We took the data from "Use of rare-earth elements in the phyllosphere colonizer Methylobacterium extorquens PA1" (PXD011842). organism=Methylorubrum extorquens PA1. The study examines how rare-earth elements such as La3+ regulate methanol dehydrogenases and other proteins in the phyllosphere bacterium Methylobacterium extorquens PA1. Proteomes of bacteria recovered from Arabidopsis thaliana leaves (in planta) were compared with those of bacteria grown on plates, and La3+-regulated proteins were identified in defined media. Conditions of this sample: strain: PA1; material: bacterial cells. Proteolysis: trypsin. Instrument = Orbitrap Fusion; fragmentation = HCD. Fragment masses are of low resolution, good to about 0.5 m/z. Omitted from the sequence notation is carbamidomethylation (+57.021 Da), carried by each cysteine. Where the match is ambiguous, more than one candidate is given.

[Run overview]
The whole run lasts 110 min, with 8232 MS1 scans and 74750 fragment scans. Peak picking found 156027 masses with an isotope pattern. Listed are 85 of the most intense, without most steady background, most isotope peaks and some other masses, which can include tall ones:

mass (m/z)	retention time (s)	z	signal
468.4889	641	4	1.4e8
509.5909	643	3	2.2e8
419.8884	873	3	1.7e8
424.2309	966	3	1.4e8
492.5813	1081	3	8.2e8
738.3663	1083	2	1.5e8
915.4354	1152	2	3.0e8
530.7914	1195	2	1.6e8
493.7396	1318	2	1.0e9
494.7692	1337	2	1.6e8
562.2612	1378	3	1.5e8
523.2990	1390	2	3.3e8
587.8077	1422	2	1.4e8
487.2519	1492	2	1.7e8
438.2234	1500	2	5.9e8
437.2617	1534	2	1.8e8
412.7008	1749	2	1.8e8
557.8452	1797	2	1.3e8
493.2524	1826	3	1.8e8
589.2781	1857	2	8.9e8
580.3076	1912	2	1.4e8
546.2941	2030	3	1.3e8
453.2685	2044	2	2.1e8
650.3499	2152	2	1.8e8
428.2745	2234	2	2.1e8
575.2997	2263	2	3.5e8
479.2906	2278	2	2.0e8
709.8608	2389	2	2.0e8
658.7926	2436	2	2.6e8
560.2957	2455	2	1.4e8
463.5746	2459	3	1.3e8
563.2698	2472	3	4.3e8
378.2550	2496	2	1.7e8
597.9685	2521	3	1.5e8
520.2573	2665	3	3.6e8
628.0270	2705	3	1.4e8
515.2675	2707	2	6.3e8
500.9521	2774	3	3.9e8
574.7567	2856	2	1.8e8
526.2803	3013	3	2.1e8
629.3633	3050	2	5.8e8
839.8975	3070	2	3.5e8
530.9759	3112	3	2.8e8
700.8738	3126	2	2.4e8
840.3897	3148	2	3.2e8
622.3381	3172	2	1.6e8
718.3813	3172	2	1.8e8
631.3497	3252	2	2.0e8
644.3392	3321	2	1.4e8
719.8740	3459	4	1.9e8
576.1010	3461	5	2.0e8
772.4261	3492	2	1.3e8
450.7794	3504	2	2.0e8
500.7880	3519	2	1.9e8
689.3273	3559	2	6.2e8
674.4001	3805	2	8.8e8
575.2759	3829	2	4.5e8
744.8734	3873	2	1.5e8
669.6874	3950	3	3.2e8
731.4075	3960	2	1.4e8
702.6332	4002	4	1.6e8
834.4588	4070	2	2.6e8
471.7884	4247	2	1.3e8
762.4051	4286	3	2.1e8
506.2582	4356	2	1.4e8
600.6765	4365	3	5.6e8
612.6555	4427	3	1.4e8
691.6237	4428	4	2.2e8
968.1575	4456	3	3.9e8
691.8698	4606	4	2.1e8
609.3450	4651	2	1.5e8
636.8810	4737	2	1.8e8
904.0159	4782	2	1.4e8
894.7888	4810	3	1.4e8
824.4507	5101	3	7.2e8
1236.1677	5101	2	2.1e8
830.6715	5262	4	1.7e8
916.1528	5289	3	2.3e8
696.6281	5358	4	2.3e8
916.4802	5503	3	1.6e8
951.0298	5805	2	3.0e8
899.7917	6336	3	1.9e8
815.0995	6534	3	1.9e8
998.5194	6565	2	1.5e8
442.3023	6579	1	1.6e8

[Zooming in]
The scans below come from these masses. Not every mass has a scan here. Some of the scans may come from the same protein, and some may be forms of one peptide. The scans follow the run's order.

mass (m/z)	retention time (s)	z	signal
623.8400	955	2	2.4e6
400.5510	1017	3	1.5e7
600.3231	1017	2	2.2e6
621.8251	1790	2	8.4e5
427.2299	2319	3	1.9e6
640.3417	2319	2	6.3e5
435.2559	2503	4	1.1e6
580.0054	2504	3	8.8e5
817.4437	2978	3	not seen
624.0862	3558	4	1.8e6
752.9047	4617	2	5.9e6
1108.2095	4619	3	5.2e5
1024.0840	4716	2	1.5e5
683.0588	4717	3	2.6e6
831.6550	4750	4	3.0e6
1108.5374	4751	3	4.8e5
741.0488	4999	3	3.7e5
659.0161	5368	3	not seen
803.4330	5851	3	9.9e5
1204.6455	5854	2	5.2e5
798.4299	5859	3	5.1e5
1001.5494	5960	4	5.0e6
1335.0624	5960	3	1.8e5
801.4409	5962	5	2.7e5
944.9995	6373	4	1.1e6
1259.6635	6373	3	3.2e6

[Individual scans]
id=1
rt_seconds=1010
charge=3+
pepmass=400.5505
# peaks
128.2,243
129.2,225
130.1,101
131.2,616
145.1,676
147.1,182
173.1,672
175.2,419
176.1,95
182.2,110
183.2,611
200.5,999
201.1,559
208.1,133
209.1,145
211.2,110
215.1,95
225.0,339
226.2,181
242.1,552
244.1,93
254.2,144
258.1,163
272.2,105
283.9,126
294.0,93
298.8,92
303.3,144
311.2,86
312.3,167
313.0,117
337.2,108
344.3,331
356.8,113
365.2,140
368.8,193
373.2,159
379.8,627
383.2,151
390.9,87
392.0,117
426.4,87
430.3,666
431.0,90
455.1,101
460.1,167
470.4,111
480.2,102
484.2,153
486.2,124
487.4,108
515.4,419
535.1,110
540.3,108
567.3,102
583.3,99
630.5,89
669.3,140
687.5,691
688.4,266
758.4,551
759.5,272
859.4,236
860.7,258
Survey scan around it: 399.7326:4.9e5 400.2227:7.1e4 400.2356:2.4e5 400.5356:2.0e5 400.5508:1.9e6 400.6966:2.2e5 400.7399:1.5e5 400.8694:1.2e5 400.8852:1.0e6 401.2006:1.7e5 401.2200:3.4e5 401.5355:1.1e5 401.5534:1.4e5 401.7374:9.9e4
Top candidate: LQVTAGDDPKR
Estimated confidence: 99%
Alternative assignments: none in contention
From: DNA-directed RNA polymerase subunit alpha (rpoA, B7L0S5, Methylorubrum extorquens)
Fragment annotation: y1+ 175.2, b2+ 242.1, y2+ 303.3, y6++ 344.3, y7++ 379.8, y8++ 430.3, y4+ 515.4, y5+ 630.5, y6+ 687.5, y6+ M+1 688.4, y7+ 758.4, y7+ M+1 759.5, y8+ 859.4

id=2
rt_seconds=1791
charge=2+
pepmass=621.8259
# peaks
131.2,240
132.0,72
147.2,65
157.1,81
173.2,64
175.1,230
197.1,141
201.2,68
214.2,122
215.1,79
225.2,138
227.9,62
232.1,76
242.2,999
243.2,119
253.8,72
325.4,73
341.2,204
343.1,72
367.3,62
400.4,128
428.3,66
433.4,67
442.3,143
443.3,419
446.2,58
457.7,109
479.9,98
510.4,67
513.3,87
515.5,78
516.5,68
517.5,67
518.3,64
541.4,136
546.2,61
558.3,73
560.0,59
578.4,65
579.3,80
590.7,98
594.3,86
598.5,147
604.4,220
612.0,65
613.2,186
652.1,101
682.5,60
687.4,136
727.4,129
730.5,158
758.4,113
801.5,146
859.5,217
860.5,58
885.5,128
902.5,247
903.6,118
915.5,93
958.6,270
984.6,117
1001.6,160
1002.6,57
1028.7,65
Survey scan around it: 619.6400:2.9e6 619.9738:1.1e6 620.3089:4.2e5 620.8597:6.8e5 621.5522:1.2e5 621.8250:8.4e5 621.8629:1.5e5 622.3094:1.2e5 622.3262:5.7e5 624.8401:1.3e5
Against scan 1, this peptide measures about 43.01 Da heavier. Shared peaks include scan 1's b2+ and y1+. Moved by the same mass: that scan's y4+ to 558.3, y6+ to 730.5, y7+ to 801.5, y8+ to 902.5.
Top candidate: LQVTAGDDPK(carb)R
Estimated confidence: 90%
Alternative assignments: none in contention
From: DNA-directed RNA polymerase subunit alpha (rpoA, B7L0S5, Methylorubrum extorquens)
Fragment annotation: y1-H2O+ 157.1, y1+ 175.1, a2+ 214.2, b2-NH3+ 225.2, b2+ 242.2, b3+ 341.2, b4+ 442.3, y3+ 443.3, b5+ 513.3, y4+ 558.3, parent-H2O++ 613.2, y6+ 730.5, y7+ 801.5, y8+ 902.5, y8+ M+1 903.6, y9+ 1001.6, y9+ M+1 1002.6

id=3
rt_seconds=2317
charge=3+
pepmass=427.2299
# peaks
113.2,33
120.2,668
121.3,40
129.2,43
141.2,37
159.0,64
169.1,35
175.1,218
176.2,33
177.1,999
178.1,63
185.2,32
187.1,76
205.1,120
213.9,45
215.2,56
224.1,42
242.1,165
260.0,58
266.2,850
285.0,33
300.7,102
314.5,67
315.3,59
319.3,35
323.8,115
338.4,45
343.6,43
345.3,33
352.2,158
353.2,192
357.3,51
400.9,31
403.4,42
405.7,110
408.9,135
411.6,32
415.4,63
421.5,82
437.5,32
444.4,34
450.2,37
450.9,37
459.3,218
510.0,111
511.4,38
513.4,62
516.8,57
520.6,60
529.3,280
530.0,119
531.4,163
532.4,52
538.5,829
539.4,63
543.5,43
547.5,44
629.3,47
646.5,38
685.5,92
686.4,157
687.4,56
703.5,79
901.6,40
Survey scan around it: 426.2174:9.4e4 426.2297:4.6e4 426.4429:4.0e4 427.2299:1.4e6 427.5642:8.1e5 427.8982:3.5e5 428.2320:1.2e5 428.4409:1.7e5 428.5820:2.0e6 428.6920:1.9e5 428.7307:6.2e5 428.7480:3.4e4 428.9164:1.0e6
Top candidate: GFGTTLGN(deam)SLRR
Estimated confidence: 99%
Alternative assignments: none in contention
From: DNA-directed RNA polymerase subunit alpha (rpoA, B7L0S5, Methylorubrum extorquens)
Fragment annotation: immonium F 120.2, y1+ 175.1, a2+ 177.1, b2-H2O+ 187.1, b2+ 205.1, y4++ 266.2, y5++ 323.8, y6++ 352.2, y7++ 408.9, parent-H2O+++ 421.5, y3+ 444.4, y8++ 459.3, y9++ 510.0, y4-H2O+ 513.4, y10-H2O++ 529.3, y4+ 531.4, y4+ M+1 532.4, y10++ 538.5, y5+ 646.5, y6-H2O+ 685.5, y6-NH3+ 686.4, y6-NH3+ M+1 687.4, y6+ 703.5

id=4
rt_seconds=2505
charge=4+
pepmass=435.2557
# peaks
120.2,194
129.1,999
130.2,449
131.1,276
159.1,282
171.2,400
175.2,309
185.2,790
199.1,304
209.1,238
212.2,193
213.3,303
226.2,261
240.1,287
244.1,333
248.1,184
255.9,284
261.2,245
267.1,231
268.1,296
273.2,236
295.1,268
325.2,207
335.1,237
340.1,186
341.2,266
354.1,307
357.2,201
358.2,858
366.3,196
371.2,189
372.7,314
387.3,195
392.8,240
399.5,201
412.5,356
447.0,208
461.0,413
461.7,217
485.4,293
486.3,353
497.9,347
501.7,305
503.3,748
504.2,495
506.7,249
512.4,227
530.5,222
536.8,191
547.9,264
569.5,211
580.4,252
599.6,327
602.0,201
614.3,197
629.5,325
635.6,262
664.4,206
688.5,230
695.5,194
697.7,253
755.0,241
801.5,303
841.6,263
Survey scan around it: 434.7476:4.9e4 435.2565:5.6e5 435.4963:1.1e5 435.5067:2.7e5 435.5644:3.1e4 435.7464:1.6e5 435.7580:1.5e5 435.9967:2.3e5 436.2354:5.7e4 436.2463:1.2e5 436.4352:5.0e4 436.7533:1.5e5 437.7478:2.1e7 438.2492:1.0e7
Top candidate: VIQKNWQELIKPNK
Estimated confidence: 99%
Alternative assignments: none in contention
From: DNA-directed RNA polymerase subunit alpha (rpoA, B7L0S5, Methylorubrum extorquens)
Fragment annotation: y1-H2O+ 129.1, immonium W 159.1, a2+ 185.2, b2+ 213.3, y2+ 261.2, b3+ 341.2, y3+ 358.2, y8++ 485.4, y4+ 486.3, y5+ 599.6, y10++ 635.6, y6-NH3+ 695.5, y7+ 841.6

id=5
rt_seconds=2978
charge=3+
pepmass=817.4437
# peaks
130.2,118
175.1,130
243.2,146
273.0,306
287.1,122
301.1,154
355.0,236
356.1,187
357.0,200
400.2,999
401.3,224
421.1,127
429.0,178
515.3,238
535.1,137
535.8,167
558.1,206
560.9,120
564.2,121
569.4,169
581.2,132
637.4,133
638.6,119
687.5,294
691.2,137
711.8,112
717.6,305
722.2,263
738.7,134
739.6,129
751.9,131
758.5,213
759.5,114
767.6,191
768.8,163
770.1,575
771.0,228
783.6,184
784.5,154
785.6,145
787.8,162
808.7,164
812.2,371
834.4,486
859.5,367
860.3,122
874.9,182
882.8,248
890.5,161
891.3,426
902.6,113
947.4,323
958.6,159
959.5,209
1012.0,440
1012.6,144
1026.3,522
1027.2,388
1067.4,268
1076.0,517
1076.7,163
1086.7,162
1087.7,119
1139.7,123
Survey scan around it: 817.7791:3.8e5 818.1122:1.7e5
Relative to scan 1, the neutral mass is about 1250.68 Da heavier. Shared peaks include that scan's y1+, y4+, y6+, y7+ and y8+.
Top candidate: NWQELIKPNKLQVTAGDDPKR
Estimated confidence: 99%
Alternative assignments: none in contention
From: DNA-directed RNA polymerase subunit alpha (rpoA, B7L0S5, Methylorubrum extorquens)
Fragment annotation: y1+ 175.1, a2+ 273.0, b2+ 301.1, y3+ 400.2, y4+ 515.3, b4+ 558.1, y6+ 687.5, y19+++ 717.6, y7+ 758.5, y7+ M+1 759.5, y14++ 770.1, y15++ 834.4, y8+ 859.5, y8+ M+1 860.3, b15++ 882.8, y16++ 890.5, y17++ 947.4, y9+ 958.6, y18++ 1012.0, b18++ 1026.3, y19++ 1076.0, y10+ 1086.7, y10+ M+1 1087.7

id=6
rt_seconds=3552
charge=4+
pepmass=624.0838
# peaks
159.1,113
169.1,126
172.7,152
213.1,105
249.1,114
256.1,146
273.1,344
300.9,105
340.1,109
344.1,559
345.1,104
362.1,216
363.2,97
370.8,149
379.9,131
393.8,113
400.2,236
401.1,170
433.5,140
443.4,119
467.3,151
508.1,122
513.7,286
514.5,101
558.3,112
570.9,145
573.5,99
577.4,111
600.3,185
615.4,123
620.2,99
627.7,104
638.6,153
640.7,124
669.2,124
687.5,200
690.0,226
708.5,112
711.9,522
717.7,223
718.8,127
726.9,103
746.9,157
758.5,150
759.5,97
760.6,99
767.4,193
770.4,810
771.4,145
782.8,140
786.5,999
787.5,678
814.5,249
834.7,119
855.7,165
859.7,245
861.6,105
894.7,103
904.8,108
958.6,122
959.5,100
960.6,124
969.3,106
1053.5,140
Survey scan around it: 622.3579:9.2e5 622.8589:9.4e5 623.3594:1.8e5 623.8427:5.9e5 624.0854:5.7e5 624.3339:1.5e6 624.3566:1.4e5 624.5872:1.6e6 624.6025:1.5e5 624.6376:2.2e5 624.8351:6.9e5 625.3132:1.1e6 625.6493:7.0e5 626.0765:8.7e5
Compared with scan 5, this peptide measures about 43.00 Da heavier. The peaks in common include that scan's b4+, y3+, y6+, y7+, y9+ and y14++. Moved by the same mass, divided by the ion's charge: that scan's y15++ to 855.7.
Top candidate: NWQELIK(carb)PNKLQVTAGDDPKR
Estimated confidence: 75%
Alternative assignments: NWQELIKPNK(carb)LQVTAGDDPKR 5%; (carb)-NWQELIKPNKLQVTAGDDPKR 5%
The site of the modification is ambiguous.
From: DNA-directed RNA polymerase subunit alpha (rpoA, B7L0S5, Methylorubrum extorquens)
Fragment annotation, assuming the first: immonium W 159.1, a2+ 273.1, y6++ 344.1, y3+ 400.2, b4+ 558.3, y6+ 687.5, y7+ 758.5, b6-NH3+ 767.4, y14++ 770.4, y15++ 855.7, y8+ or b14-H2O++ 859.7, y9+ 958.6

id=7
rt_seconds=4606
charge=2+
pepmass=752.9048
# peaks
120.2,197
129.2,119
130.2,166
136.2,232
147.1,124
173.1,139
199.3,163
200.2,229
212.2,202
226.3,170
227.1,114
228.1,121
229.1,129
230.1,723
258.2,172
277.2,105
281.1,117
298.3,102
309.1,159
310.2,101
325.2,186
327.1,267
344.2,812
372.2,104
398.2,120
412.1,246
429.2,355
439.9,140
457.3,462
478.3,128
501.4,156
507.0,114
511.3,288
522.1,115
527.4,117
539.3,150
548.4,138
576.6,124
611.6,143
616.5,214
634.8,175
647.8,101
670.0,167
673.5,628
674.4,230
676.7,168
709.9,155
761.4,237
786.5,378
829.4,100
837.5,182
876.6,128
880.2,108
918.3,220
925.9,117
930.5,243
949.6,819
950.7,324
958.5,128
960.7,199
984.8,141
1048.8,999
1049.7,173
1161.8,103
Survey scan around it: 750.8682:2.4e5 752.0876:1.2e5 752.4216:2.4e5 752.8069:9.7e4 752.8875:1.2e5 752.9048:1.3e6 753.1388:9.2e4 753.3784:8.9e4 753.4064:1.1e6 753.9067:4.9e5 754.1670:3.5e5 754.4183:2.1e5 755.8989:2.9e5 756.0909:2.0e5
Top candidate: NDNIVYIGDLIQK
Estimated confidence: 99%
Alternative assignments: none in contention
From: DNA-directed RNA polymerase subunit alpha (rpoA, B7L0S5, Methylorubrum extorquens)
Fragment annotation: y1-H2O+ 129.2, immonium Y 136.2, y1+ 147.1, b2-H2O+ 212.2, b2+ 230.1, b3-NH3+ 327.1, b3+ 344.2, a4+ 429.2, b4+ 457.3, y4+ 501.4, b5-NH3+ 539.3, y5+ 616.5, y6+ 673.5, y6+ M+1 674.4, y7+ 786.5, y8+ 949.6, y8+ M+1 950.7, y9+ 1048.8, y9+ M+1 1049.7, y10+ 1161.8

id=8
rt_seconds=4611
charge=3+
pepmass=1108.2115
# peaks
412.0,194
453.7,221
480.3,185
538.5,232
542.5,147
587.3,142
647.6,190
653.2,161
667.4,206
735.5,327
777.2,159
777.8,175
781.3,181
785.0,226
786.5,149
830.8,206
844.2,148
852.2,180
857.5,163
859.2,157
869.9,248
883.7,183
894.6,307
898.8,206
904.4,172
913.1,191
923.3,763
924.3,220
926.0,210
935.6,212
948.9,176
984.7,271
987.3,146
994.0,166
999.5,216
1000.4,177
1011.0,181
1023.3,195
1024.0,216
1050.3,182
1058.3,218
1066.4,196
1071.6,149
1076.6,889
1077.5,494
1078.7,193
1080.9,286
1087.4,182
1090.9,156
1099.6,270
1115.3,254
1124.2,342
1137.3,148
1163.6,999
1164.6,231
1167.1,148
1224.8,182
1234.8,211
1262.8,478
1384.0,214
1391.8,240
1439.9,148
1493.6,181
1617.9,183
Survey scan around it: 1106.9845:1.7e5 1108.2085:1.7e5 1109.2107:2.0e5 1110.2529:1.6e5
Top candidate: EGQDLDKDKLTMTLETNGAVSPEDALAYAAR
Estimated confidence: 90%
Alternative assignments: none in contention
From: a variant or close relative of DNA-directed RNA polymerase subunit alpha (rpoA, B7L0S5, Methylorubrum extorquens)
Fragment annotation: y4+ 480.3, y13++ 667.4, y7+ 735.5, b7+ 786.5, b20-H2O++ 1071.6, y10+ 1076.6, y10+ M+1 1077.5, b20++ 1080.9, b21-H2O++ 1115.3, b21++ 1124.2, y11+ 1163.6, y11+ M+1 1164.6, y12+ 1262.8

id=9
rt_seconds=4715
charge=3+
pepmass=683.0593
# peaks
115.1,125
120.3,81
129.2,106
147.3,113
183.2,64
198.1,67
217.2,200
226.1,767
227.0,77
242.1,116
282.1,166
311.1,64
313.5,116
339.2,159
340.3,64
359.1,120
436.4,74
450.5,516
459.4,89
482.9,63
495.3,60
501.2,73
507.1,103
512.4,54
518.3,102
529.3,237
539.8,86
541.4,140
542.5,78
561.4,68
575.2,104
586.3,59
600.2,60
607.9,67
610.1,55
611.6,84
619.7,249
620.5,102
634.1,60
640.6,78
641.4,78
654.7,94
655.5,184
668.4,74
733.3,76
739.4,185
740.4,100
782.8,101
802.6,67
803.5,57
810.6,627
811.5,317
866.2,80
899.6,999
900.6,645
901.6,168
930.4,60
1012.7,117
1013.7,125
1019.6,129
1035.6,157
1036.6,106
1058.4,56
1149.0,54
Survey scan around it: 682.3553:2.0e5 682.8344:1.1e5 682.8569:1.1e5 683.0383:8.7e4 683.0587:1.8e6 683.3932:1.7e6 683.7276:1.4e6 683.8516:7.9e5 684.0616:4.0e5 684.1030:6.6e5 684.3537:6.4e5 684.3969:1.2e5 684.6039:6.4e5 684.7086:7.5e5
Top candidate: KEEAAPLAPQLPFNPALLK
Estimated confidence: 99%
Alternative assignments: none in contention
From: DNA-directed RNA polymerase subunit alpha (rpoA, B7L0S5, Methylorubrum extorquens)
Fragment annotation: immonium F 120.3, y1-H2O+ 129.2, y1+ 147.3, y8++ 450.5, y9++ 507.1, b10++ 518.3, b5+ 529.3, y5+ 541.4, b11++ 575.2, y11++ 619.7, y12++ 654.7, y6+ 655.5, b7+ 739.4, b7+ M+1 740.4, y7+ 802.6, b8+ 810.6, b8+ M+1 811.5, y8+ 899.6, y8+ M+1 900.6, y9+ 1012.7, b10+ 1035.6, b10+ M+1 1036.6

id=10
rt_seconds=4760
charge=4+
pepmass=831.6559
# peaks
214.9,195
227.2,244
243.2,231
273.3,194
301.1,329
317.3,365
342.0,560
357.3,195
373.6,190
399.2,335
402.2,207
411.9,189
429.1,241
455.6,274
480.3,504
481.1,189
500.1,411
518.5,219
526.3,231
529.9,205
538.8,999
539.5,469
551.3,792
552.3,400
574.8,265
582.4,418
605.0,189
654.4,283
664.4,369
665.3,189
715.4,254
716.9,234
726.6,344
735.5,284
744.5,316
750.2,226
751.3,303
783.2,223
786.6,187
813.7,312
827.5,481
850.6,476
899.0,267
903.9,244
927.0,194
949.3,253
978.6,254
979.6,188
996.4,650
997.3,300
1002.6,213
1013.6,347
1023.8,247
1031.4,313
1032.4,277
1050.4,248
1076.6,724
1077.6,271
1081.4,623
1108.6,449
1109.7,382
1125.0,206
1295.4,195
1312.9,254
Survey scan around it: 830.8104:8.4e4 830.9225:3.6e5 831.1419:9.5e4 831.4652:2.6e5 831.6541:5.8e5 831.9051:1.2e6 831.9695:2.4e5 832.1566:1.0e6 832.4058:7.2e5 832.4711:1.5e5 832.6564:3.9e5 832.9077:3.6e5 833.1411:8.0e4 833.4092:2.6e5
Relative to scan 8, this peptide measures about 0.98 Da heavier. The peaks in common include that scan's b20++, y4+, y7+ and y10+.
Top candidate: EGQDLDKDKLTMTLETN(deam)GAVSPEDALAYAAR
Estimated confidence: 85%
Alternative assignments: none in contention
From: a variant or close relative of DNA-directed RNA polymerase subunit alpha (rpoA, B7L0S5, Methylorubrum extorquens)
Fragment annotation: y3+ 317.3, a4+ 402.2, y4+ 480.3, y4+ M+1 481.1, b5-NH3+ 526.3, y10++ 538.8, y5+ 551.3, y11++ 582.4, y6+ 664.4, y6+ M+1 665.3, y7+ 735.5, b21+++ 750.2, parent-H2O++++ 827.5, y8+ 850.6, b18++ 996.4, b19++ 1031.4, y10+ 1076.6, y10+ M+1 1077.6, b20++ 1081.4, b21++ 1125.0, b24++ 1295.4

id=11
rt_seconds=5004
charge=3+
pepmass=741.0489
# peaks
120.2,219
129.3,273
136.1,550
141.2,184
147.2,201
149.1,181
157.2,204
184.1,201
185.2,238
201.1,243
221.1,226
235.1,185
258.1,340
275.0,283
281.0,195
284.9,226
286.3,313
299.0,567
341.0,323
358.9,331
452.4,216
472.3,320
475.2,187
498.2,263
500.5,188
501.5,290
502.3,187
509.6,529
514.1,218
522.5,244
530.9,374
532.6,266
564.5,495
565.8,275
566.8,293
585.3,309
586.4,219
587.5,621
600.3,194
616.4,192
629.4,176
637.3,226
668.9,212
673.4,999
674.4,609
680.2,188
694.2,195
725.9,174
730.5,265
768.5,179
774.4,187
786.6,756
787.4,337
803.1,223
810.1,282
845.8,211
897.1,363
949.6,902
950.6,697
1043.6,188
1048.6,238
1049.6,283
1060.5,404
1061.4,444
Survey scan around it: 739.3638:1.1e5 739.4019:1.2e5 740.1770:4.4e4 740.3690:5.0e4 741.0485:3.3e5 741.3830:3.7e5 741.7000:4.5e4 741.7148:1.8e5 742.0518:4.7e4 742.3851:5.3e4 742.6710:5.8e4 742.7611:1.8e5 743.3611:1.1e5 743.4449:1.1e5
Against scan 7, the neutral mass is about 716.33 Da heavier. Recurring here: scan 7's y1+, y4+, y5+, y6+, y7+, y8+ and y9+. Moved by the same mass: that scan's b3+ to 1060.5 (b9+ here).
Top candidate: (carb)-SANCLKNDNIVYIGDLIQK
Estimated confidence: 60%
Alternative assignments: SANCLK(carb)NDNIVYIGDLIQK 10%
The site of the modification is ambiguous.
From: DNA-directed RNA polymerase subunit alpha (rpoA, B7L0S5, Methylorubrum extorquens), if the peptide is right
Fragment annotation, assuming the first: immonium Y 136.1, y1+ 147.2, b2-H2O+ 184.1, y2+ 275.0, y4+ 501.5, b9++ 530.9, b10++ 587.5, y5+ 616.4, y6+ 673.4, y7-H2O+ 768.5, y7+ 786.6, y8+ 949.6, y8+ M+1 950.6, y9+ 1048.6, b9+ 1060.5

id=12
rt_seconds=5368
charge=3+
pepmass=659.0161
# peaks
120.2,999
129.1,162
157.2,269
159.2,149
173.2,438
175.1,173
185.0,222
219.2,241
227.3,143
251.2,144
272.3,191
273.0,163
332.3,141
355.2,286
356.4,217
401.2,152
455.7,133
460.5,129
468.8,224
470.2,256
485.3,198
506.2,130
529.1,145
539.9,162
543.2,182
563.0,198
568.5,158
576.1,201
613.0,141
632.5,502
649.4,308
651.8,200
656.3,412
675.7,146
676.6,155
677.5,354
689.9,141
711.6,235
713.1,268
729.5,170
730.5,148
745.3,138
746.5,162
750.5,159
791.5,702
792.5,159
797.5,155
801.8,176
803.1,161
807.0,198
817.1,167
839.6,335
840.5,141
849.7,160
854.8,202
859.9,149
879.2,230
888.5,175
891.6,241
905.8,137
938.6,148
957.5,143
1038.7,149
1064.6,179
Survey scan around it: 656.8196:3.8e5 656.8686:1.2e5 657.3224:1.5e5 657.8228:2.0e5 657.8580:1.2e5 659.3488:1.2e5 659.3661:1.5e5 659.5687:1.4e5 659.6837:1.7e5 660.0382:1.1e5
Top candidate: IIQDQLQVFVNFEEPR
Estimated confidence: 99%
Alternative assignments: none in contention
From: DNA-directed RNA polymerase subunit alpha (rpoA, B7L0S5, Methylorubrum extorquens)
Fragment annotation: immonium F 120.2, y1-H2O+ 157.2, y1+ 175.1, b2+ 227.3, y2+ 272.3, b3+ 355.2, y3+ 401.2, b8++ or b4+ 470.2, y5+ 677.5, b6+ 711.6, y6+ 791.5, y6+ M+1 792.5, b7+ 839.6, b7+ M+1 840.5, b8+ 938.6

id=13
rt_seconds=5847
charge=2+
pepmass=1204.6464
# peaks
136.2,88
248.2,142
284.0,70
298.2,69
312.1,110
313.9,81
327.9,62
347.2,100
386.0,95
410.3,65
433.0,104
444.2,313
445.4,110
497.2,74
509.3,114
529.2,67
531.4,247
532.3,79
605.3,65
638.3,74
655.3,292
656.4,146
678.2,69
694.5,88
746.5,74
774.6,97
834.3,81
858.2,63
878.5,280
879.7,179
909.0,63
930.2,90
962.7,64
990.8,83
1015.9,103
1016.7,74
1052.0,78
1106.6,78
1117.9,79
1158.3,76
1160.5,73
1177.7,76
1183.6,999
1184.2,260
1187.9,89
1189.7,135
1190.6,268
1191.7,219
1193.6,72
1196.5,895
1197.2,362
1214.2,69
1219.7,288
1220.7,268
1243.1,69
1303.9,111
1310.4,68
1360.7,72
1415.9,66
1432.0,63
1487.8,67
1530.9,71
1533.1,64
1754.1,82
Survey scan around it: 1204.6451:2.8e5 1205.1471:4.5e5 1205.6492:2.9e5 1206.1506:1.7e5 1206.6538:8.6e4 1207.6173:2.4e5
Top candidate: (carb)-NRPEDAPIGLIPVDALYSPVTK
Estimated confidence: 80%
Alternative assignments: none in contention
From: DNA-directed RNA polymerase subunit alpha (rpoA, B7L0S5, Methylorubrum extorquens), if the peptide is right
Fragment annotation: immonium Y 136.2, y2+ 248.2, y3+ 347.2, y4+ 444.2, y5+ 531.4, y5+ M+1 532.3, b5-NH3+ 638.3, b5+ 655.3, b5+ M+1 656.4, y6+ 694.5, y8+ 878.5, y19-H2O++ 990.8, b10+ 1106.6, y11+ 1189.7, parent-NH3++ 1196.5, b11+ 1219.7, b11+ M+1 1220.7, b14+ 1530.9, y17+ 1754.1

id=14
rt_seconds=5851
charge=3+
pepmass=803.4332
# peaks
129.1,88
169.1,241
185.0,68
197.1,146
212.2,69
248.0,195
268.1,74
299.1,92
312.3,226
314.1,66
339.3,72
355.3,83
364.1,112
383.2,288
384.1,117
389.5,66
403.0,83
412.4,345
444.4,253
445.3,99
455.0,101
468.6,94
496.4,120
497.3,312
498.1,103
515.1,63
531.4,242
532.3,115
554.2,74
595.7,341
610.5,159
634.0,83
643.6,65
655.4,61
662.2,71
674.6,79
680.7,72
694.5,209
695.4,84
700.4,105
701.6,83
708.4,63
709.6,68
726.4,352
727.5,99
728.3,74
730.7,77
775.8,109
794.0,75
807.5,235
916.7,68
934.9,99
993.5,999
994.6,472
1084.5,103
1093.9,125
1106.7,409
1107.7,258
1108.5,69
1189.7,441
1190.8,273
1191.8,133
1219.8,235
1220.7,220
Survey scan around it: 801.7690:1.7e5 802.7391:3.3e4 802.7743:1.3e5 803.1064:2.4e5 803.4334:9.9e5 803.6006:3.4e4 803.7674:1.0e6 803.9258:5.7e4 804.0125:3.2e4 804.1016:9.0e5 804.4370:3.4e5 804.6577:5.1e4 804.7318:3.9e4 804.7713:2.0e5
Top candidate: (carb)-NRPEDAPIGLIPVDALYSPVTK
Estimated confidence: 70%
Alternative assignments: none in contention
From: DNA-directed RNA polymerase subunit alpha (rpoA, B7L0S5, Methylorubrum extorquens), if the peptide is right
Fragment annotation: y1-H2O+ 129.1, b2+ 314.1, b7++ 412.4, y4+ 444.4, y4+ M+1 445.3, b9++ or y9++ 497.3, y5+ 531.4, y5+ M+1 532.3, y11++ 595.7, b11++ 610.5, b5+ 655.4, y6+ 694.5, y6+ M+1 695.4, b6+ 726.4, b6+ M+1 727.5, y7+ 807.5, b9+ or y9+ 993.5, b10+ 1106.7, b10+ M+1 1107.7, y11+ 1189.7, y11+ M+1 1190.8, b11+ 1219.8, b11+ M+1 1220.7

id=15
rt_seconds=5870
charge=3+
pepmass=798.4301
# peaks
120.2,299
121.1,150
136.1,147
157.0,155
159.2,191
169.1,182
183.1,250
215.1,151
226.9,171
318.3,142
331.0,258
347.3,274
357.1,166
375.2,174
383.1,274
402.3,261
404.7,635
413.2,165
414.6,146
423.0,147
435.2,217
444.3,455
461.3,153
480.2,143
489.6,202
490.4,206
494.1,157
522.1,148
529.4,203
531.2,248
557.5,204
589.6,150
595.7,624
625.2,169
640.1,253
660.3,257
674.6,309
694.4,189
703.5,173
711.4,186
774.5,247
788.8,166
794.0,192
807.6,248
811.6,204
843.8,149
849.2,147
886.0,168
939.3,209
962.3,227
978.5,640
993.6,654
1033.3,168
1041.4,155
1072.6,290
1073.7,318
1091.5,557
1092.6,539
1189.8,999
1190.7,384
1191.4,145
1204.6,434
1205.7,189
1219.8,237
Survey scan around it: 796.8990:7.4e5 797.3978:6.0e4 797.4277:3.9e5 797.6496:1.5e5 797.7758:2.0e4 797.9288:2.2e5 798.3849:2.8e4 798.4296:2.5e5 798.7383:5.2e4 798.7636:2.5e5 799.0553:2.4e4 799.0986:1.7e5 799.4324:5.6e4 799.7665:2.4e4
Top candidate: (fo)-NRPEDAPIGLIPVDALYSPVTK
Estimated confidence: 60%
Alternative assignments: none in contention
From: DNA-directed RNA polymerase subunit alpha (rpoA, B7L0S5, Methylorubrum extorquens), if the peptide is right
Fragment annotation: immonium Y 136.1, y3+ 347.3, b7++ 404.7, y4+ 444.3, b8++ 461.3, b9++ 489.6, y5+ 531.2, y11++ 595.7, b5+ 640.1, y6+ 694.4, b6+ 711.4, y7+ 807.6, b9+ 978.5, y9+ 993.6, b20++ 1073.7, b10+ 1091.5, y11+ 1189.8, y11+ M+1 1190.7, b11+ 1204.6, b11+ M+1 1205.7

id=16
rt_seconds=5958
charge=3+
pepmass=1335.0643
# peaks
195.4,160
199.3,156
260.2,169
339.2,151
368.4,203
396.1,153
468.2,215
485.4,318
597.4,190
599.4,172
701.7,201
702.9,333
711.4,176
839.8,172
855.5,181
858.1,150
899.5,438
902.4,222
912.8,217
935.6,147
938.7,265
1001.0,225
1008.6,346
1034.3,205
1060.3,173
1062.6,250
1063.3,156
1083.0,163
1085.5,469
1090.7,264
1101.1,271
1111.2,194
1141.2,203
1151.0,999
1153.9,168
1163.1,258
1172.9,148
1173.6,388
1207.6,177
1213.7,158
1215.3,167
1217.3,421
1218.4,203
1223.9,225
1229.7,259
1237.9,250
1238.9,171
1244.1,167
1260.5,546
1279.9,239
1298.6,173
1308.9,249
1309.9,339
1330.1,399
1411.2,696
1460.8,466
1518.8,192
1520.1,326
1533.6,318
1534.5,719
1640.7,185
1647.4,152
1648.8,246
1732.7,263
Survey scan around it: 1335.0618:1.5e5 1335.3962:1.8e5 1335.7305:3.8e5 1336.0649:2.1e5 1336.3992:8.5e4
Top candidate: IIQDQLQVFVNFEEPRKEEAAPLAPQLPFNPALLK
Estimated confidence: 90%
Alternative assignments: none in contention
From: DNA-directed RNA polymerase subunit alpha (rpoA, B7L0S5, Methylorubrum extorquens)
Fragment annotation: a2+ 199.3, y2+ 260.2, b6+ 711.4, y8+ 899.5, b8+ 938.7, b17-H2O++ 1034.3, b9+ 1085.5, y21++ 1151.0, b19-H2O++ 1163.1, b20++ 1207.6, y22++ 1215.3, y32+++ 1217.3, y11+ 1237.9, y11+ M+1 1238.9, y23++ 1279.9, y12+ 1308.9, y14+ 1518.8, y27++ 1533.6

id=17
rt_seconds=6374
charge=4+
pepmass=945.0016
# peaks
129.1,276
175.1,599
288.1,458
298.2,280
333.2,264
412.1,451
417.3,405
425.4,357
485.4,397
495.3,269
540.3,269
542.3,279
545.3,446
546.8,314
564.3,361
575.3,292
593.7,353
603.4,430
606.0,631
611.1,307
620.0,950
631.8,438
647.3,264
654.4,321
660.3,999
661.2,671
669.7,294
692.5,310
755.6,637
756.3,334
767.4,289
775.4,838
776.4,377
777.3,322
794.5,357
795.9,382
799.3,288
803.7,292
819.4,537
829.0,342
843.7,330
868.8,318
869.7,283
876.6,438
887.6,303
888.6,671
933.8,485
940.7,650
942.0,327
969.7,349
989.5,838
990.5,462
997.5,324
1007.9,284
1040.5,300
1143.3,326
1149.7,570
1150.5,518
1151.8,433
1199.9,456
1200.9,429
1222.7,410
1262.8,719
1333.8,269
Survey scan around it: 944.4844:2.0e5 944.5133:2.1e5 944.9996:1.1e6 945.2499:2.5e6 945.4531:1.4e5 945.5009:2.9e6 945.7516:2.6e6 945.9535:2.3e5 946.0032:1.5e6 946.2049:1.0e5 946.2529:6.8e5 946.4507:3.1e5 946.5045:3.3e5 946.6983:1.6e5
Top candidate: KTGPGLVTAGDIGAVGDIQILNPDLVICTLDDGAEIR
Estimated confidence: 99%
Alternative assignments: none in contention
From: DNA-directed RNA polymerase subunit alpha (rpoA, B7L0S5, Methylorubrum extorquens)
Fragment annotation: y1+ 175.1, y2+ 288.1, y3+ 417.3, y9++ 495.3, y5+ 545.3, y10++ or b13-H2O++ 575.3, b14++ 620.0, y6+ 660.3, b15++ 669.7, b17++ 755.6, y7+ 775.4, y7+ M+1 776.4, y8+ 888.6, parent-H2O++++ 940.7, y9+ 989.5, y9+ M+1 990.5, b11+ 997.5, y10+ 1149.7, y10+ M+1 1150.5, y11+ 1262.8

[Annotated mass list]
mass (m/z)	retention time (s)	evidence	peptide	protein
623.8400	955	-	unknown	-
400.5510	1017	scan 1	LQVTAGDDPKR	rpoA
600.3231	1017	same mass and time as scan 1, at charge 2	LQVTAGDDPKR	rpoA
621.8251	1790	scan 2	LQVTAGDDPK(carb)R	rpoA
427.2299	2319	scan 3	GFGTTLGN(deam)SLRR	rpoA
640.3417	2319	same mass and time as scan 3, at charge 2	GFGTTLGN(deam)SLRR	rpoA
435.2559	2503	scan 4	VIQKNWQELIKPNK	rpoA
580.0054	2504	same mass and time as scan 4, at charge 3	VIQKNWQELIKPNK	rpoA
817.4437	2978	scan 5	NWQELIKPNKLQVTAGDDPKR	rpoA
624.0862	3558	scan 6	NWQELIK(carb)PNKLQVTAGDDPKR (site uncertain)	rpoA
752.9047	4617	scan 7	NDNIVYIGDLIQK	rpoA
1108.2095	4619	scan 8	EGQDLDKDKLTMTLETNGAVSPEDALAYAAR	a variant or close relative of rpoA
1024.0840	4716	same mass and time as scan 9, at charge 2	KEEAAPLAPQLPFNPALLK	rpoA
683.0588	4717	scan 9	KEEAAPLAPQLPFNPALLK	rpoA
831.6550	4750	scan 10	EGQDLDKDKLTMTLETN(deam)GAVSPEDALAYAAR	a variant or close relative of rpoA
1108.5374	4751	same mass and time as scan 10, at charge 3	EGQDLDKDKLTMTLETN(deam)GAVSPEDALAYAAR	a variant or close relative of rpoA
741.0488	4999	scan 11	(carb)-SANCLKNDNIVYIGDLIQK (uncertain)	rpoA, if the peptide is right
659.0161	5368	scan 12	IIQDQLQVFVNFEEPR	rpoA
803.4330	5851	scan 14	(carb)-NRPEDAPIGLIPVDALYSPVTK (uncertain)	rpoA, if the peptide is right
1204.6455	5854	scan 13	(carb)-NRPEDAPIGLIPVDALYSPVTK (uncertain)	rpoA, if the peptide is right
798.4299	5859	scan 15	(fo)-NRPEDAPIGLIPVDALYSPVTK (uncertain)	rpoA, if the peptide is right
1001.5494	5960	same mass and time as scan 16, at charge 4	IIQDQLQVFVNFEEPRKEEAAPLAPQLPFNPALLK	rpoA
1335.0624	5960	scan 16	IIQDQLQVFVNFEEPRKEEAAPLAPQLPFNPALLK	rpoA
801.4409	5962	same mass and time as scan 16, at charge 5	IIQDQLQVFVNFEEPRKEEAAPLAPQLPFNPALLK	rpoA
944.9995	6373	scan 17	KTGPGLVTAGDIGAVGDIQILNPDLVICTLDDGAEIR	rpoA
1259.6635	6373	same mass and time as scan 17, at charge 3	KTGPGLVTAGDIGAVGDIQILNPDLVICTLDDGAEIR	rpoA

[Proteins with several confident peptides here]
- Scans 1, 2, 3, 4, 5, 6, 7, 8, 9, 10, 12, 16 and 17: 10 peptides of DNA-directed RNA polymerase subunit alpha (rpoA, B7L0S5, Methylorubrum extorquens) or of its close relatives. Scans 11, 13, 14 and 15 may belong here too.